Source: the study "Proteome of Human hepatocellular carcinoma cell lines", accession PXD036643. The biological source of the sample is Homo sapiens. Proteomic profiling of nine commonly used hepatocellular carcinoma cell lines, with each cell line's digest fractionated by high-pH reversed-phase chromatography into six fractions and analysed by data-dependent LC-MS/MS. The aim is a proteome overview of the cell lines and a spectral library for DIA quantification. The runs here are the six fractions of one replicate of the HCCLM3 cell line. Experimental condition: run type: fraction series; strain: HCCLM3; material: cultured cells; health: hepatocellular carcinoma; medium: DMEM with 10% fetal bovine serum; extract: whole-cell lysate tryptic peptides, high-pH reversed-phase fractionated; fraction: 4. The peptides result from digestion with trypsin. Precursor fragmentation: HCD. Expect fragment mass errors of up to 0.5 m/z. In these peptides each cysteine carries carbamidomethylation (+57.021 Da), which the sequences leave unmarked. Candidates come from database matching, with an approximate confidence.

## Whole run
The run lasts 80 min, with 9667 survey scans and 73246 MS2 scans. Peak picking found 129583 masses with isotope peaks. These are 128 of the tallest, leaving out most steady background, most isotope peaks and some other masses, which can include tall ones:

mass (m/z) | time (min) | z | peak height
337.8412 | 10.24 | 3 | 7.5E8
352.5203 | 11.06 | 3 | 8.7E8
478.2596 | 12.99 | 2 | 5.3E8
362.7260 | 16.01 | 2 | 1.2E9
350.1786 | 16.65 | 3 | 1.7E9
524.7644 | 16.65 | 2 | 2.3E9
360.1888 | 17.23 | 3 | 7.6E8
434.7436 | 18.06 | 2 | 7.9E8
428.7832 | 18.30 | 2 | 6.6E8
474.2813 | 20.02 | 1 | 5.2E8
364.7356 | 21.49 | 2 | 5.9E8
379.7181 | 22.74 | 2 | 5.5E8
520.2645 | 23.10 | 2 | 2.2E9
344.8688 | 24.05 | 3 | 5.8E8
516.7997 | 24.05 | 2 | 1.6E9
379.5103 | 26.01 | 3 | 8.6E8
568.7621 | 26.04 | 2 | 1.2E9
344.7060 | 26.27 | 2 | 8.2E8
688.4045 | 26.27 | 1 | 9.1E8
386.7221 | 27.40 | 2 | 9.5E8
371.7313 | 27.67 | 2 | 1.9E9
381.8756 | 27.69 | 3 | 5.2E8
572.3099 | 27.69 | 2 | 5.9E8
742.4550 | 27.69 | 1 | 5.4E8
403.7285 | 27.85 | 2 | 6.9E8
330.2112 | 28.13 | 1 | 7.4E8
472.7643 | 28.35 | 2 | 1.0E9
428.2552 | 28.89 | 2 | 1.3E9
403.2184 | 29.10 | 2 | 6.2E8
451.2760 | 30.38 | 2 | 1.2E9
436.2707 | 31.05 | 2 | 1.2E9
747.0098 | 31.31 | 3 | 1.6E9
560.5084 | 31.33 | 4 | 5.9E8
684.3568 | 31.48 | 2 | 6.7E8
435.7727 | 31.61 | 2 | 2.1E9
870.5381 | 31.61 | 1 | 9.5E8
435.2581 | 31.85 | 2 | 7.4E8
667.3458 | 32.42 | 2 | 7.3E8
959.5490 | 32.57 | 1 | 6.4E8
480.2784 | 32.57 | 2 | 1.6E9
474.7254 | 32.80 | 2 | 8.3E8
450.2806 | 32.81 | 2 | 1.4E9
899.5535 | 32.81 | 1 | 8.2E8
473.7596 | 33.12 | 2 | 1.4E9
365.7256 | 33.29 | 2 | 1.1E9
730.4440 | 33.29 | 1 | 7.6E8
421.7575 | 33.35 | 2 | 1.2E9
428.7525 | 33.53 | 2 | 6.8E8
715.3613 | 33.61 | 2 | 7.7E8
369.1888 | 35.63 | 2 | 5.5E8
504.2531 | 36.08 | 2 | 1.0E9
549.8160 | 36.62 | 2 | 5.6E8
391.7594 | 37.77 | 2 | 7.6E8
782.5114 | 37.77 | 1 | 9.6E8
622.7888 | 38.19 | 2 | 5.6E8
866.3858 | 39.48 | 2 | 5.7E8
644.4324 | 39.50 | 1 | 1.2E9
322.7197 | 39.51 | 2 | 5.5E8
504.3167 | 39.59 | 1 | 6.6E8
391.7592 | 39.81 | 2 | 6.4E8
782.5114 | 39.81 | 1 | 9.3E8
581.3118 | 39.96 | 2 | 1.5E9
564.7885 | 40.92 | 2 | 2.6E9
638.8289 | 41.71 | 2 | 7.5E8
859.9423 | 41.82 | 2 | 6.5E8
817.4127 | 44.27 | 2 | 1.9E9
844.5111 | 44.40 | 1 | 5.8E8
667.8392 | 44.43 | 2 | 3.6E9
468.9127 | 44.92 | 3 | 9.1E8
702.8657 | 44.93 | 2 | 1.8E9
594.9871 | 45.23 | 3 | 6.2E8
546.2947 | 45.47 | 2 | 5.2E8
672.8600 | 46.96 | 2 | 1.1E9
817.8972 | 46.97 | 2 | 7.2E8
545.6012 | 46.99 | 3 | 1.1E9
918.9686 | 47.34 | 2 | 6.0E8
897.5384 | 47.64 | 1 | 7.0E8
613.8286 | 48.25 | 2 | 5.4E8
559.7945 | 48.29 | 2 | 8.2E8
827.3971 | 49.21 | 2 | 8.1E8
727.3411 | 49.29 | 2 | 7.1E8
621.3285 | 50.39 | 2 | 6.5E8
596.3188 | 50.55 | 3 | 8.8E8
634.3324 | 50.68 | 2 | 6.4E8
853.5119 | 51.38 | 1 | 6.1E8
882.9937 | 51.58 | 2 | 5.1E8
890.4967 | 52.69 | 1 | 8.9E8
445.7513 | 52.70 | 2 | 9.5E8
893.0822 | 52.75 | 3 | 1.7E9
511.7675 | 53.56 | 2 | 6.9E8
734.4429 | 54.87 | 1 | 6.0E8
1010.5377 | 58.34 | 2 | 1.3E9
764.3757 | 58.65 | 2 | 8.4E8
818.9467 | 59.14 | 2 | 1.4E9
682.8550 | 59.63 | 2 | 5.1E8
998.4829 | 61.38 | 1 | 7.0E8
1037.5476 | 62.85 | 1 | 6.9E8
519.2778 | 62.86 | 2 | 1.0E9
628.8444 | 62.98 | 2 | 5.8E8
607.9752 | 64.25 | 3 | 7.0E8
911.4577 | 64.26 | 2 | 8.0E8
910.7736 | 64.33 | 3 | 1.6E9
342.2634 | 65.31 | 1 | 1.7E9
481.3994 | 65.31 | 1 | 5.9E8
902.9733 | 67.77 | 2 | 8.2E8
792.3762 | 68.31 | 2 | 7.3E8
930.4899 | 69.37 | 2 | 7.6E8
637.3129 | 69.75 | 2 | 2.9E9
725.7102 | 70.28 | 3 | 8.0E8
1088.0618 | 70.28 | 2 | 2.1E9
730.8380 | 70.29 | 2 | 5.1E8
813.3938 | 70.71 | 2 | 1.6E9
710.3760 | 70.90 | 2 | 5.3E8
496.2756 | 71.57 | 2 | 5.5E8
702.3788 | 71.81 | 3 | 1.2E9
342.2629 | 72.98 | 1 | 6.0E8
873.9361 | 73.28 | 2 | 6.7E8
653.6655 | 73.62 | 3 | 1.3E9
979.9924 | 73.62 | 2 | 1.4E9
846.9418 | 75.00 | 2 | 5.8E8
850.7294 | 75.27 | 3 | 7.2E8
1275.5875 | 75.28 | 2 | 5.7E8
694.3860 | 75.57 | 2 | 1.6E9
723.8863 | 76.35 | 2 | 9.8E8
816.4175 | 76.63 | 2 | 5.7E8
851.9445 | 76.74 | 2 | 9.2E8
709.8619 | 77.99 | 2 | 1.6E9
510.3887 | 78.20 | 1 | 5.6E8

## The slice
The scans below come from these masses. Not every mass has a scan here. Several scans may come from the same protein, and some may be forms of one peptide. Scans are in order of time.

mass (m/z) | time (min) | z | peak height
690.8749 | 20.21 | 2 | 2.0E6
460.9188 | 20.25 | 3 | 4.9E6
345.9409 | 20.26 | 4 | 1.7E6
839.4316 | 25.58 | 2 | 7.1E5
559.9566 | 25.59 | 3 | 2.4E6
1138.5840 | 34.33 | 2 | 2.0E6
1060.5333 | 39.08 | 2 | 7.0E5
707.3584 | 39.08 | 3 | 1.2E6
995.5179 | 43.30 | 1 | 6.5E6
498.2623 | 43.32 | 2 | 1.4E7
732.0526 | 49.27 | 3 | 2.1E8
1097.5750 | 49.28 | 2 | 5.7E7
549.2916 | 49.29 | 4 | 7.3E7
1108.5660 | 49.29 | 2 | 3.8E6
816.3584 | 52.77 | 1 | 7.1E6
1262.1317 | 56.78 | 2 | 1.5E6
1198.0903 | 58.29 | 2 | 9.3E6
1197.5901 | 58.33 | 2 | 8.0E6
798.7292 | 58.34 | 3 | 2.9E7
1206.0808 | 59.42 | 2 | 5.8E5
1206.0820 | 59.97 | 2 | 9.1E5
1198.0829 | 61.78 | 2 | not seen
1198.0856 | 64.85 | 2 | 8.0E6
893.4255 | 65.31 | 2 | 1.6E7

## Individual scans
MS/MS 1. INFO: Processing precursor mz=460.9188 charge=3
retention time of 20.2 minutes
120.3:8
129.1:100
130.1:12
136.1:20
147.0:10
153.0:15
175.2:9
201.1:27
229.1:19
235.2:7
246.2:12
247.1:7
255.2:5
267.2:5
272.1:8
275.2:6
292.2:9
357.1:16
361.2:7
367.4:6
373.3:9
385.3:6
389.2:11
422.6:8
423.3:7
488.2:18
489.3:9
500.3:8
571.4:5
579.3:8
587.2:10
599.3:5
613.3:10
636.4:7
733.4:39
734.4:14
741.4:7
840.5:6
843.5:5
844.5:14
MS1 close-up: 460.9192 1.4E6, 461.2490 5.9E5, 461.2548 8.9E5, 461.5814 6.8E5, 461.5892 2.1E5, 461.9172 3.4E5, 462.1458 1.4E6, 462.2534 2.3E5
Peak identities: 147.0 is y1 | 246.2 is y2 | 579.3 is y5 | 636.4 is y6 | 733.4 is y7 | 367.4 is y7^2+ | 292.2 is b2 | 389.2 is b3 | 373.3 is b6^2+ | 129.1 is y1-H2O | 229.1 is y2-NH3 | 844.5 is y8-NH3 | 275.2 is b2-NH3 | 361.2 is a3 | 136.1 is immonium Y | 734.4 is y7 isotope
First choice: YKPMQPGPHVVK (confident, 99%)

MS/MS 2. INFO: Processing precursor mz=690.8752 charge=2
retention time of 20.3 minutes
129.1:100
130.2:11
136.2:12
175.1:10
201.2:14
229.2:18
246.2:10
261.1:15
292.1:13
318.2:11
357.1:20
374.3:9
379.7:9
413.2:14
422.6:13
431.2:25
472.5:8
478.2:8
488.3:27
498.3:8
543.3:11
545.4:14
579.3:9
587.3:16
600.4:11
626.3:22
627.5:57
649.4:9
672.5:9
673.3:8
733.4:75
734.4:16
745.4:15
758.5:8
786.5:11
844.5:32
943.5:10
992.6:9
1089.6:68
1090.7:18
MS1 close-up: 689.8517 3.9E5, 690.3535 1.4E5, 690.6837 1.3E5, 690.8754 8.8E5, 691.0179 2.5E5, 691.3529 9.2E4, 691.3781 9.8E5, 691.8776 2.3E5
The same neutral mass as scan 1, at another charge and at about the same time. Recurring here: scan 1's b2, y2, y5 and y7.
Peak identities: 246.2 is y2 | 579.3 is y5 | 733.4 is y7 | 431.2 is y8^2+ | 992.6 is y9 | 1089.6 is y10 | 545.4 is y10^2+ | 292.1 is b2 | 745.4 is b6 | 129.1 is y1-H2O | 229.2 is y2-NH3 | 844.5 is y8-NH3 | 734.4 is y7 isotope | 1090.7 is y10 isotope
First choice: YKPMQPGPHVVK (confident, 99%)

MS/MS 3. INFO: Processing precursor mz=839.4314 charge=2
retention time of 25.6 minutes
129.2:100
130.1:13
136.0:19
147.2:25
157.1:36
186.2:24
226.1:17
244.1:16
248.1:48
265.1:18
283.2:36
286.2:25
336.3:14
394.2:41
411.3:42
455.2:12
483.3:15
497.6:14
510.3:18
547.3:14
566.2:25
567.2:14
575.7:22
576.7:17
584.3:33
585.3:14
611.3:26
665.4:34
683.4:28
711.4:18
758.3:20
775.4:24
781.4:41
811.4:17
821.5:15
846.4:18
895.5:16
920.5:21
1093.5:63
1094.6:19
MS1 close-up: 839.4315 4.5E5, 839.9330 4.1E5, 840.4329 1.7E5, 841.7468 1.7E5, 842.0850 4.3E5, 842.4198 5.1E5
Peak identities: 147.2 is y1 | 248.1 is y2 | 411.3 is y3 | 510.3 is y4 | 611.3 is y5 | 758.3 is y6 | 895.5 is y7 | 1093.5 is y9 | 547.3 is y9^2+ | 811.4 is y14^2+ | 157.1 is b2 | 286.2 is b3 | 585.3 is b6 | 920.5 is b9 | 394.2 is y3-NH3 | 665.4 is b7-NH3 | 129.2 is a2 | 136.0 is immonium Y | 1094.6 is y9 isotope
First choice: GVENGKPTHFTVYTK (confident, 99%)

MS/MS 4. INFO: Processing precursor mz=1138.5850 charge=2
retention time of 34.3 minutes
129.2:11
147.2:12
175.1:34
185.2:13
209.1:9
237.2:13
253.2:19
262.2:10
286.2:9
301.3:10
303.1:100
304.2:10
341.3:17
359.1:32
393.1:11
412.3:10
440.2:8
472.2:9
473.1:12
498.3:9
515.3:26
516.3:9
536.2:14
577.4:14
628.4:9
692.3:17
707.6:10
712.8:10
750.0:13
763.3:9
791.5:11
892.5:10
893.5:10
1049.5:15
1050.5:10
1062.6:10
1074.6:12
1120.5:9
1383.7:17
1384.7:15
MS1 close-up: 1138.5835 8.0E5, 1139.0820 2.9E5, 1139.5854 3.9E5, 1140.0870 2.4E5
Peak identities: none
First choice: unidentified

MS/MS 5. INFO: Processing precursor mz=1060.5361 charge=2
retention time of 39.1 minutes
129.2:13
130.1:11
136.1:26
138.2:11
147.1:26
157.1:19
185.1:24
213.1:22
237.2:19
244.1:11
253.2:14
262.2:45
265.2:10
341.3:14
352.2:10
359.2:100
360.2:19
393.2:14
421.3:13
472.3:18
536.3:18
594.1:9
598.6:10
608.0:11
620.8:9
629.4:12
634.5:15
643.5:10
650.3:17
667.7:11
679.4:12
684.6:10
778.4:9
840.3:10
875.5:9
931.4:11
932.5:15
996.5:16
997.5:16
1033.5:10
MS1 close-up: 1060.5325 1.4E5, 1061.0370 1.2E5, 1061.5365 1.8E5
Peak identities: 147.1 is y1 | 262.2 is y2 | 359.2 is y3 | 472.3 is y4 | 185.1 is b2 | 421.3 is b4 | 536.3 is b5 | 650.3 is b6 | 778.4 is b7 | 608.0 is b11^2+ | 643.5 is b12^2+ | 129.2 is y1-H2O | 244.1 is y2-H2O | 341.3 is y3-H2O | 875.5 is b8-H2O | 932.5 is b9-H2O | 1033.5 is b10-H2O | 157.1 is a2 | 393.2 is a4 | 136.1 is immonium Y | 360.2 is y3 isotope
First choice: AIVHDNKDGTYAVTYIPDK (confident, 99%)

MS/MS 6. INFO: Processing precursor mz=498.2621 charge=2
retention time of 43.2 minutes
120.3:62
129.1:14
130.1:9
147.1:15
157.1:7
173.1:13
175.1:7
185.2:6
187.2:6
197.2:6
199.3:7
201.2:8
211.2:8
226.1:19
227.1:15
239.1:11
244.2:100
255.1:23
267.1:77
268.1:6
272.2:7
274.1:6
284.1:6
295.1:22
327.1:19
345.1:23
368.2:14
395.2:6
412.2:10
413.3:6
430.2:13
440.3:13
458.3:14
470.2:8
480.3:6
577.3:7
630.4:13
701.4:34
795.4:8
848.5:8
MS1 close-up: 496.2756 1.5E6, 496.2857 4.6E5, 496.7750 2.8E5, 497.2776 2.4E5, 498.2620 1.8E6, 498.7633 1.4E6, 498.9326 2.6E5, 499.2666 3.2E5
Peak identities: 147.1 is y1 | 244.2 is y2 | 458.3 is y4 | 630.4 is y6 | 701.4 is y7 | 848.5 is y8 | 295.1 is b2 | 129.1 is y1-H2O | 226.1 is y2-H2O | 440.3 is y4-H2O | 267.1 is a2 | 395.2 is a4
First choice: FFAGDTIPK (confident, 98%)

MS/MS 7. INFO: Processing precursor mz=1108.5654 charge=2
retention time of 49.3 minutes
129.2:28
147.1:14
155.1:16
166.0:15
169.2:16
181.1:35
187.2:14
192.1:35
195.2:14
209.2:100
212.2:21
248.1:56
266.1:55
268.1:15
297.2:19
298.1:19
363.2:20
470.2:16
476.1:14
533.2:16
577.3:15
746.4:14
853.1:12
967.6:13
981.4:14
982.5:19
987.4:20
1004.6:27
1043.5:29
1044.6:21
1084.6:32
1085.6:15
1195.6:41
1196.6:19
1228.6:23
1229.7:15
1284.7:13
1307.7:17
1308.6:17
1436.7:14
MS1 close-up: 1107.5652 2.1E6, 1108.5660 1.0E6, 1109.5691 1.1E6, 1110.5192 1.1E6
Peak identities: none
First choice: unknown

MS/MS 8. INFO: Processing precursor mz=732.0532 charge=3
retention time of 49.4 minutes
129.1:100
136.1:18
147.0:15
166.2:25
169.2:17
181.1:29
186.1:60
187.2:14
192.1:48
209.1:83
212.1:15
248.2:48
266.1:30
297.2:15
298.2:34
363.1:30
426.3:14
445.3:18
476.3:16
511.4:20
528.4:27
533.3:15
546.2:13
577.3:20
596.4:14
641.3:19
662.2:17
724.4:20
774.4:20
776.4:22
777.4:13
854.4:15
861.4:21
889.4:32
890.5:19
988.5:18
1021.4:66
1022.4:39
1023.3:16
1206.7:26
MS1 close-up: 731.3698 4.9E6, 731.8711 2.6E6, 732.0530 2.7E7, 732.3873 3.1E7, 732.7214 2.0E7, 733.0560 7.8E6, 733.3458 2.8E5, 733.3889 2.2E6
Peak identities: 147.0 is y1 | 248.2 is y2 | 476.3 is y4 | 577.3 is y5 | 724.4 is y6 | 1021.4 is y9 | 511.4 is y9^2+ | 1206.7 is y11 | 209.1 is b2 | 266.1 is b3 | 533.3 is b6 | 662.2 is b7 | 776.4 is b9 | 889.4 is b10 | 445.3 is b10^2+ | 988.5 is b11 | 129.1 is y1-H2O | 181.1 is a2 | 363.1 is y3 or b4 | 777.4 is b9 isotope | 890.5 is b10 isotope | 1022.4 is y9 isotope
First choice: AHGPGLEGGLVGKPAEFTIDTK (confident, 99%)

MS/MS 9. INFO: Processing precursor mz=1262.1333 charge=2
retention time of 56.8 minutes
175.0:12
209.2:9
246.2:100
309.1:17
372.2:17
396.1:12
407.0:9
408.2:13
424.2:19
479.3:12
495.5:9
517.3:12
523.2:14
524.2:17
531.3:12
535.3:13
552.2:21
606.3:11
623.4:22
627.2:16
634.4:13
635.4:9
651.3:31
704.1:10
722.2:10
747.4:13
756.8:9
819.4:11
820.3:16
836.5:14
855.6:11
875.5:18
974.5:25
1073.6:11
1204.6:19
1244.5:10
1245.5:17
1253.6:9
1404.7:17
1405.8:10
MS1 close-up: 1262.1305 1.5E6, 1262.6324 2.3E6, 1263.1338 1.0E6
Peak identities: 175.0 is y1 | 246.2 is y2 | 531.3 is y5 | 747.4 is y7 | 875.5 is y8 | 974.5 is y9 | 1073.6 is y10 | 1204.6 is y11 | 1404.7 is y13 | 552.2 is b5 | 651.3 is b6 | 722.2 is b7 | 836.5 is b8 | 535.3 is b5-NH3 | 634.4 is b6-NH3 | 819.4 is b8-NH3 | 524.2 is a5 | 623.4 is a6 | 1405.8 is y13 isotope
First choice: KN(deam)GNHVANSPVSIMVVQSEIGDAR (leaning, 80%); alternatively KNGN(deam)HVANSPVSIMVVQSEIGDAR (doubtful, 10%)
Positional isomers that this scan does not fully resolve.

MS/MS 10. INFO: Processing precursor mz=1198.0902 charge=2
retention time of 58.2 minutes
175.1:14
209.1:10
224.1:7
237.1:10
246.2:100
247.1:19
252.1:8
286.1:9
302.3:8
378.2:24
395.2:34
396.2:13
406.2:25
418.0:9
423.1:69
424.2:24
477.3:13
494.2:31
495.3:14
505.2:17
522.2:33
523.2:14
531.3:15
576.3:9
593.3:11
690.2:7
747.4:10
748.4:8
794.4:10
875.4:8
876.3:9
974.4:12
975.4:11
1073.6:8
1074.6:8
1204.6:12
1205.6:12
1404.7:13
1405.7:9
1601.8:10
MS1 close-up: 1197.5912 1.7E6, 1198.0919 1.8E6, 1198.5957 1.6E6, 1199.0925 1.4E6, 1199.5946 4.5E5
Peak identities: 175.1 is y1 | 246.2 is y2 | 418.0 is y4 | 531.3 is y5 | 747.4 is y7 | 875.4 is y8 | 974.4 is y9 | 1073.6 is y10 | 1204.6 is y11 | 1404.7 is y13 | 286.1 is b3 | 423.1 is b4 | 522.2 is b5 | 593.3 is b6 | 794.4 is b8 | 406.2 is b4-NH3 | 505.2 is b5-NH3 | 576.3 is b6-NH3 | 690.2 is b7-NH3 | 395.2 is a4 | 494.2 is a5 | 424.2 is b4 isotope | 523.2 is b5 isotope | 1405.7 is y13 isotope
First choice: NGNHVANSPVSIMVVQSEIGDAR selected as M+1 (leaning, 80%); alternatively NGNHVANSPVSIMVVQ(deam)SEIGDAR (doubtful, 5%)
The extra dalton could be deamidation or an isotope peak.

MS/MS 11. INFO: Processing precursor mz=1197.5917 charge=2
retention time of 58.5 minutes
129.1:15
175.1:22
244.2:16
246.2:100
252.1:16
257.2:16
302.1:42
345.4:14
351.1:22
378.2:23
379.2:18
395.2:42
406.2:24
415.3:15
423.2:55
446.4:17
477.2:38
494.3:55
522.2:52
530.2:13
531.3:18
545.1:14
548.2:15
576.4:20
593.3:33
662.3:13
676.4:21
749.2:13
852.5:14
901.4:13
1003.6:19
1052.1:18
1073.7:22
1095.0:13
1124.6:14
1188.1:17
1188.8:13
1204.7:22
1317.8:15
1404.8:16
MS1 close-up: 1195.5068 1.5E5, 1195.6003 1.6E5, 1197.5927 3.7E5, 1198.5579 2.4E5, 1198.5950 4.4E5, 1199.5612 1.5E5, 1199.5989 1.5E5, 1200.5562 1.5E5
Peak identities: 175.1 is y1 | 246.2 is y2 | 531.3 is y5 | 1073.7 is y10 | 1204.7 is y11 | 1317.8 is y12 | 1404.8 is y13 | 901.4 is y17^2+ | 423.2 is b4 | 522.2 is b5 | 593.3 is b6 | 406.2 is b4-NH3 | 395.2 is a4 | 494.3 is a5 | 1188.8 is parent-H2O^2+
First choice: NGNHVANSPVSIMVVQSEIGDAR (fairly confident, 90%)

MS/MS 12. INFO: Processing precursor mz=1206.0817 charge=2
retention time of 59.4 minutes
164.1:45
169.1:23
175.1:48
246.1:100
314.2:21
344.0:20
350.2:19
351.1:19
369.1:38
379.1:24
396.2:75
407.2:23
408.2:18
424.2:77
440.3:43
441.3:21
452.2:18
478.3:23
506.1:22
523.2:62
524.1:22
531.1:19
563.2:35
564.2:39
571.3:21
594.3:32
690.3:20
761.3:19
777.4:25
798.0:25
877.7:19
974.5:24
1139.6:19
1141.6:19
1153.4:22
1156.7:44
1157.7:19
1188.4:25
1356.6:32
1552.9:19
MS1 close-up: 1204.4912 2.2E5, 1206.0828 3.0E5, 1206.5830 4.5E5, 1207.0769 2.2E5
Compared with scan 11, the neutral mass is about 16.98 Da heavier. The peaks in common include scan 11's y1, y2 and y5.
Peak identities: 175.1 is y1 | 246.1 is y2 | 531.1 is y5 | 424.2 is b4 | 523.2 is b5 | 594.3 is b6 | 1139.6 is y22-H2O^2+ | 407.2 is b4-NH3 | 506.1 is b5-NH3 | 690.3 is b7-H2O | 777.4 is b8-H2O | 396.2 is a4 | 974.5 is y9 or b10-NH3 | 524.1 is b5 isotope
First choice: N(deam)GNHVANSPVSIM(ox)VVQSEIGDAR (leaning, 65%); alternatively NGN(deam)HVANSPVSIM(ox)VVQSEIGDAR (doubtful, 15%)
Positional isomers that this scan does not fully resolve.

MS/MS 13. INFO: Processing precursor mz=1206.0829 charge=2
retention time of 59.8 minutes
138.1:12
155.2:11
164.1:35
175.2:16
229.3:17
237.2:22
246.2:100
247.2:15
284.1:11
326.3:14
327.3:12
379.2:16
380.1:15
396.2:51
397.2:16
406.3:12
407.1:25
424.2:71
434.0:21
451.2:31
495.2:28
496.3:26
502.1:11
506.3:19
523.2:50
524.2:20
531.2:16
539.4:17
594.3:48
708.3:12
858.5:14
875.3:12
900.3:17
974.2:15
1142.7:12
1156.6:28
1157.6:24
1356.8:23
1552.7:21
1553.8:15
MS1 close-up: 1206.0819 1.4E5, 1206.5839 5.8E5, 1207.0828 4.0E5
Compared with scan 11, this peptide measures about 16.98 Da heavier. Recurring here: that scan's y1, y2 and y5.
Peak identities: 175.2 is y1 | 246.2 is y2 | 531.2 is y5 | 424.2 is b4 | 523.2 is b5 | 594.3 is b6 | 708.3 is b7 | 155.2 is b2-H2O | 407.1 is b4-NH3 | 506.3 is b5-NH3 | 396.2 is a4 | 495.2 is a5 | 875.3 is b9-NH3 or y8 | 524.2 is b5 isotope
First choice: N(deam)GNHVANSPVSIM(ox)VVQSEIGDAR (leaning, 65%); alternatively NGN(deam)HVANSPVSIM(ox)VVQSEIGDAR (doubtful, 20%)
Positional isomers that this scan does not fully resolve.

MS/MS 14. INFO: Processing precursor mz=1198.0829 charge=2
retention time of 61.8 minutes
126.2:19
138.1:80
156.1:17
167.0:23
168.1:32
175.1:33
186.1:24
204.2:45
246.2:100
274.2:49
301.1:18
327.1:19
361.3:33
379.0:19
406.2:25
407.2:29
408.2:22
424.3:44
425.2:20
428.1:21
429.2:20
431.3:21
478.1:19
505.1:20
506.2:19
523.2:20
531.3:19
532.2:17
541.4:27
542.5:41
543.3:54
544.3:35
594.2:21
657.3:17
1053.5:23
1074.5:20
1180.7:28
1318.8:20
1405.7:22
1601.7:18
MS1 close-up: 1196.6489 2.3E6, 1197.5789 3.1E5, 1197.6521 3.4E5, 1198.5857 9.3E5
Relative to scan 11, this peptide measures about 0.98 Da heavier. Recurring here: that scan's y1, y2 and y5.
Peak identities: 175.1 is y1 | 246.2 is y2 | 361.3 is y3 | 531.3 is y5 | 424.3 is b4 | 523.2 is b5 | 594.2 is b6 | 156.1 is b2-NH3 | 406.2 is b4-H2O | 407.2 is b4-NH3 | 505.1 is b5-H2O
First choice: N(deam)GNHVANSPVSIMVVQSEIGDAR (leaning, 70%); alternatively NGN(deam)HVANSPVSIMVVQSEIGDAR (doubtful, 20%)
Positional isomers that this scan does not fully resolve.

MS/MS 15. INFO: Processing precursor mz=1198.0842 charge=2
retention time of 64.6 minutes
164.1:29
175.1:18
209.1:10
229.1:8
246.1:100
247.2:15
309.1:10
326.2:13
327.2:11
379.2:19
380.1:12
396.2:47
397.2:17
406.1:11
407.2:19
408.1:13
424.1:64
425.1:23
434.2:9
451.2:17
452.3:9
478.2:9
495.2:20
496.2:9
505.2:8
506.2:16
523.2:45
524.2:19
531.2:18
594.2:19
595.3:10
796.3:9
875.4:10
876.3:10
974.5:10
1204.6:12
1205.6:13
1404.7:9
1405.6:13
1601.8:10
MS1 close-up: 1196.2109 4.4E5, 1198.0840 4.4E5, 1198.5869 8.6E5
Against scan 11, the neutral mass is about 0.99 Da heavier. Recurring here: that scan's y1, y2, y5, y11 and y13.
Peak identities: 175.1 is y1 | 246.1 is y2 | 531.2 is y5 | 875.4 is y8 | 974.5 is y9 | 1204.6 is y11 | 1404.7 is y13 | 424.1 is b4 | 523.2 is b5 | 594.2 is b6 | 229.1 is y2-NH3 | 406.1 is b4-H2O | 407.2 is b4-NH3 | 505.2 is b5-H2O | 506.2 is b5-NH3 | 396.2 is a4 | 495.2 is a5 | 425.1 is b4 isotope | 524.2 is b5 isotope | 595.3 is b6 isotope
First choice: N(deam)GNHVANSPVSIMVVQSEIGDAR (leaning, 65%); alternatively NGN(deam)HVANSPVSIMVVQSEIGDAR (doubtful, 20%)
Positional isomers that this scan does not fully resolve.

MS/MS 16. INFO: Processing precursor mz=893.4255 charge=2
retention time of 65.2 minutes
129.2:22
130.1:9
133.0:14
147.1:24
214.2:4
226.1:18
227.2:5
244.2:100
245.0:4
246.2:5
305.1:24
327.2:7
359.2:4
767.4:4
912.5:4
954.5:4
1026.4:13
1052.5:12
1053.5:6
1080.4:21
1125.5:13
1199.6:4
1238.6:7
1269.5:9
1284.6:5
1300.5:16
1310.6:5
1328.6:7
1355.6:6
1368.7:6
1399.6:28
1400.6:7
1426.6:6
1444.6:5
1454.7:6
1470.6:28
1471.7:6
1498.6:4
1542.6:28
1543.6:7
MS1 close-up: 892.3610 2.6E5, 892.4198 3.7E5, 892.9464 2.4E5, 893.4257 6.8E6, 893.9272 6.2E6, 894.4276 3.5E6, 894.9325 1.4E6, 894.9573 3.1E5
Peak identities: 147.1 is y1 | 244.2 is y2 | 359.2 is y3 | 1269.5 is y11 | 1368.7 is y12 | 305.1 is b3 | 1080.4 is b10 | 1328.6 is b12 | 1542.6 is b14 | 129.2 is y1-H2O | 226.1 is y2-H2O | 912.5 is b9-NH3 | 1310.6 is b12-H2O | 1052.5 is a10 | 1199.6 is a11 | 1300.5 is a12 | 1399.6 is a13 | 1543.6 is b14 isotope
First choice: SGCIVNNLAEFTVDPK with a sodium ion in place of a proton (+21.982 Da); the site is not settled (fairly confident, 90%)

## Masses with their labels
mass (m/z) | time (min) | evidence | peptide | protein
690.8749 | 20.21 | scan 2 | YKPMQPGPHVVK | FLNB
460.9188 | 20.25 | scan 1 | YKPMQPGPHVVK | FLNB
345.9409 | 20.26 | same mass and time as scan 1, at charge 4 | YKPMQPGPHVVK | FLNB
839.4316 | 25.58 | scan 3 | GVENGKPTHFTVYTK | FLNB
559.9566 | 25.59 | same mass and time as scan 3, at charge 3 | GVENGKPTHFTVYTK | FLNB
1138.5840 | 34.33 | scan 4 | unlabelled | -
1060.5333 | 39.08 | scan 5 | AIVHDNKDGTYAVTYIPDK | FLNB
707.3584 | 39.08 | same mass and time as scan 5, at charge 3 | AIVHDNKDGTYAVTYIPDK | FLNB
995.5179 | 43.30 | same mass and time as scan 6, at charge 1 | FFAGDTIPK | FLNB
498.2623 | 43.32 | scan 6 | FFAGDTIPK | FLNB
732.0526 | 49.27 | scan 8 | AHGPGLEGGLVGKPAEFTIDTK | FLNB
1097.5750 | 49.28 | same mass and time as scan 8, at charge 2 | AHGPGLEGGLVGKPAEFTIDTK | FLNB
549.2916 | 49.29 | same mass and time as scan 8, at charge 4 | AHGPGLEGGLVGKPAEFTIDTK | FLNB
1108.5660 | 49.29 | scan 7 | unlabelled | -
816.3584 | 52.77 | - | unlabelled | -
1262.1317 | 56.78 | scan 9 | KN(deam)GNHVANSPVSIMVVQSEIGDAR (site uncertain) | FLNB
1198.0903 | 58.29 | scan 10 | NGNHVANSPVSIMVVQSEIGDAR selected as M+1 (uncertain) | FLNB
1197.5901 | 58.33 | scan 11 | NGNHVANSPVSIMVVQSEIGDAR | FLNB
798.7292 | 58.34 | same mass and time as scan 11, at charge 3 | NGNHVANSPVSIMVVQSEIGDAR | FLNB
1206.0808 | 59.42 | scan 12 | N(deam)GNHVANSPVSIM(ox)VVQSEIGDAR (site uncertain) | FLNB
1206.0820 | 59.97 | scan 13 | N(deam)GNHVANSPVSIM(ox)VVQSEIGDAR (site uncertain) | FLNB
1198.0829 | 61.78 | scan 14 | N(deam)GNHVANSPVSIMVVQSEIGDAR (site uncertain) | FLNB
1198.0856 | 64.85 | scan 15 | N(deam)GNHVANSPVSIMVVQSEIGDAR (site uncertain) | FLNB
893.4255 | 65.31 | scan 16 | SGCIVNNLAEFTVDPK + a sodium ion in place of a proton (+21.982 Da) (site open) | FLNB

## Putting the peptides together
- Scans 1, 2, 3, 5, 6, 8, 9, 10, 11, 12, 13, 14, 15 and 16: 8 peptides of Filamin-B (FLNB, O75369). These scans cover residues 418-429, 431-439, 658-673, 859-873, 1045-1066, 1566-1584 and 1980-2003 of its 2602 residues.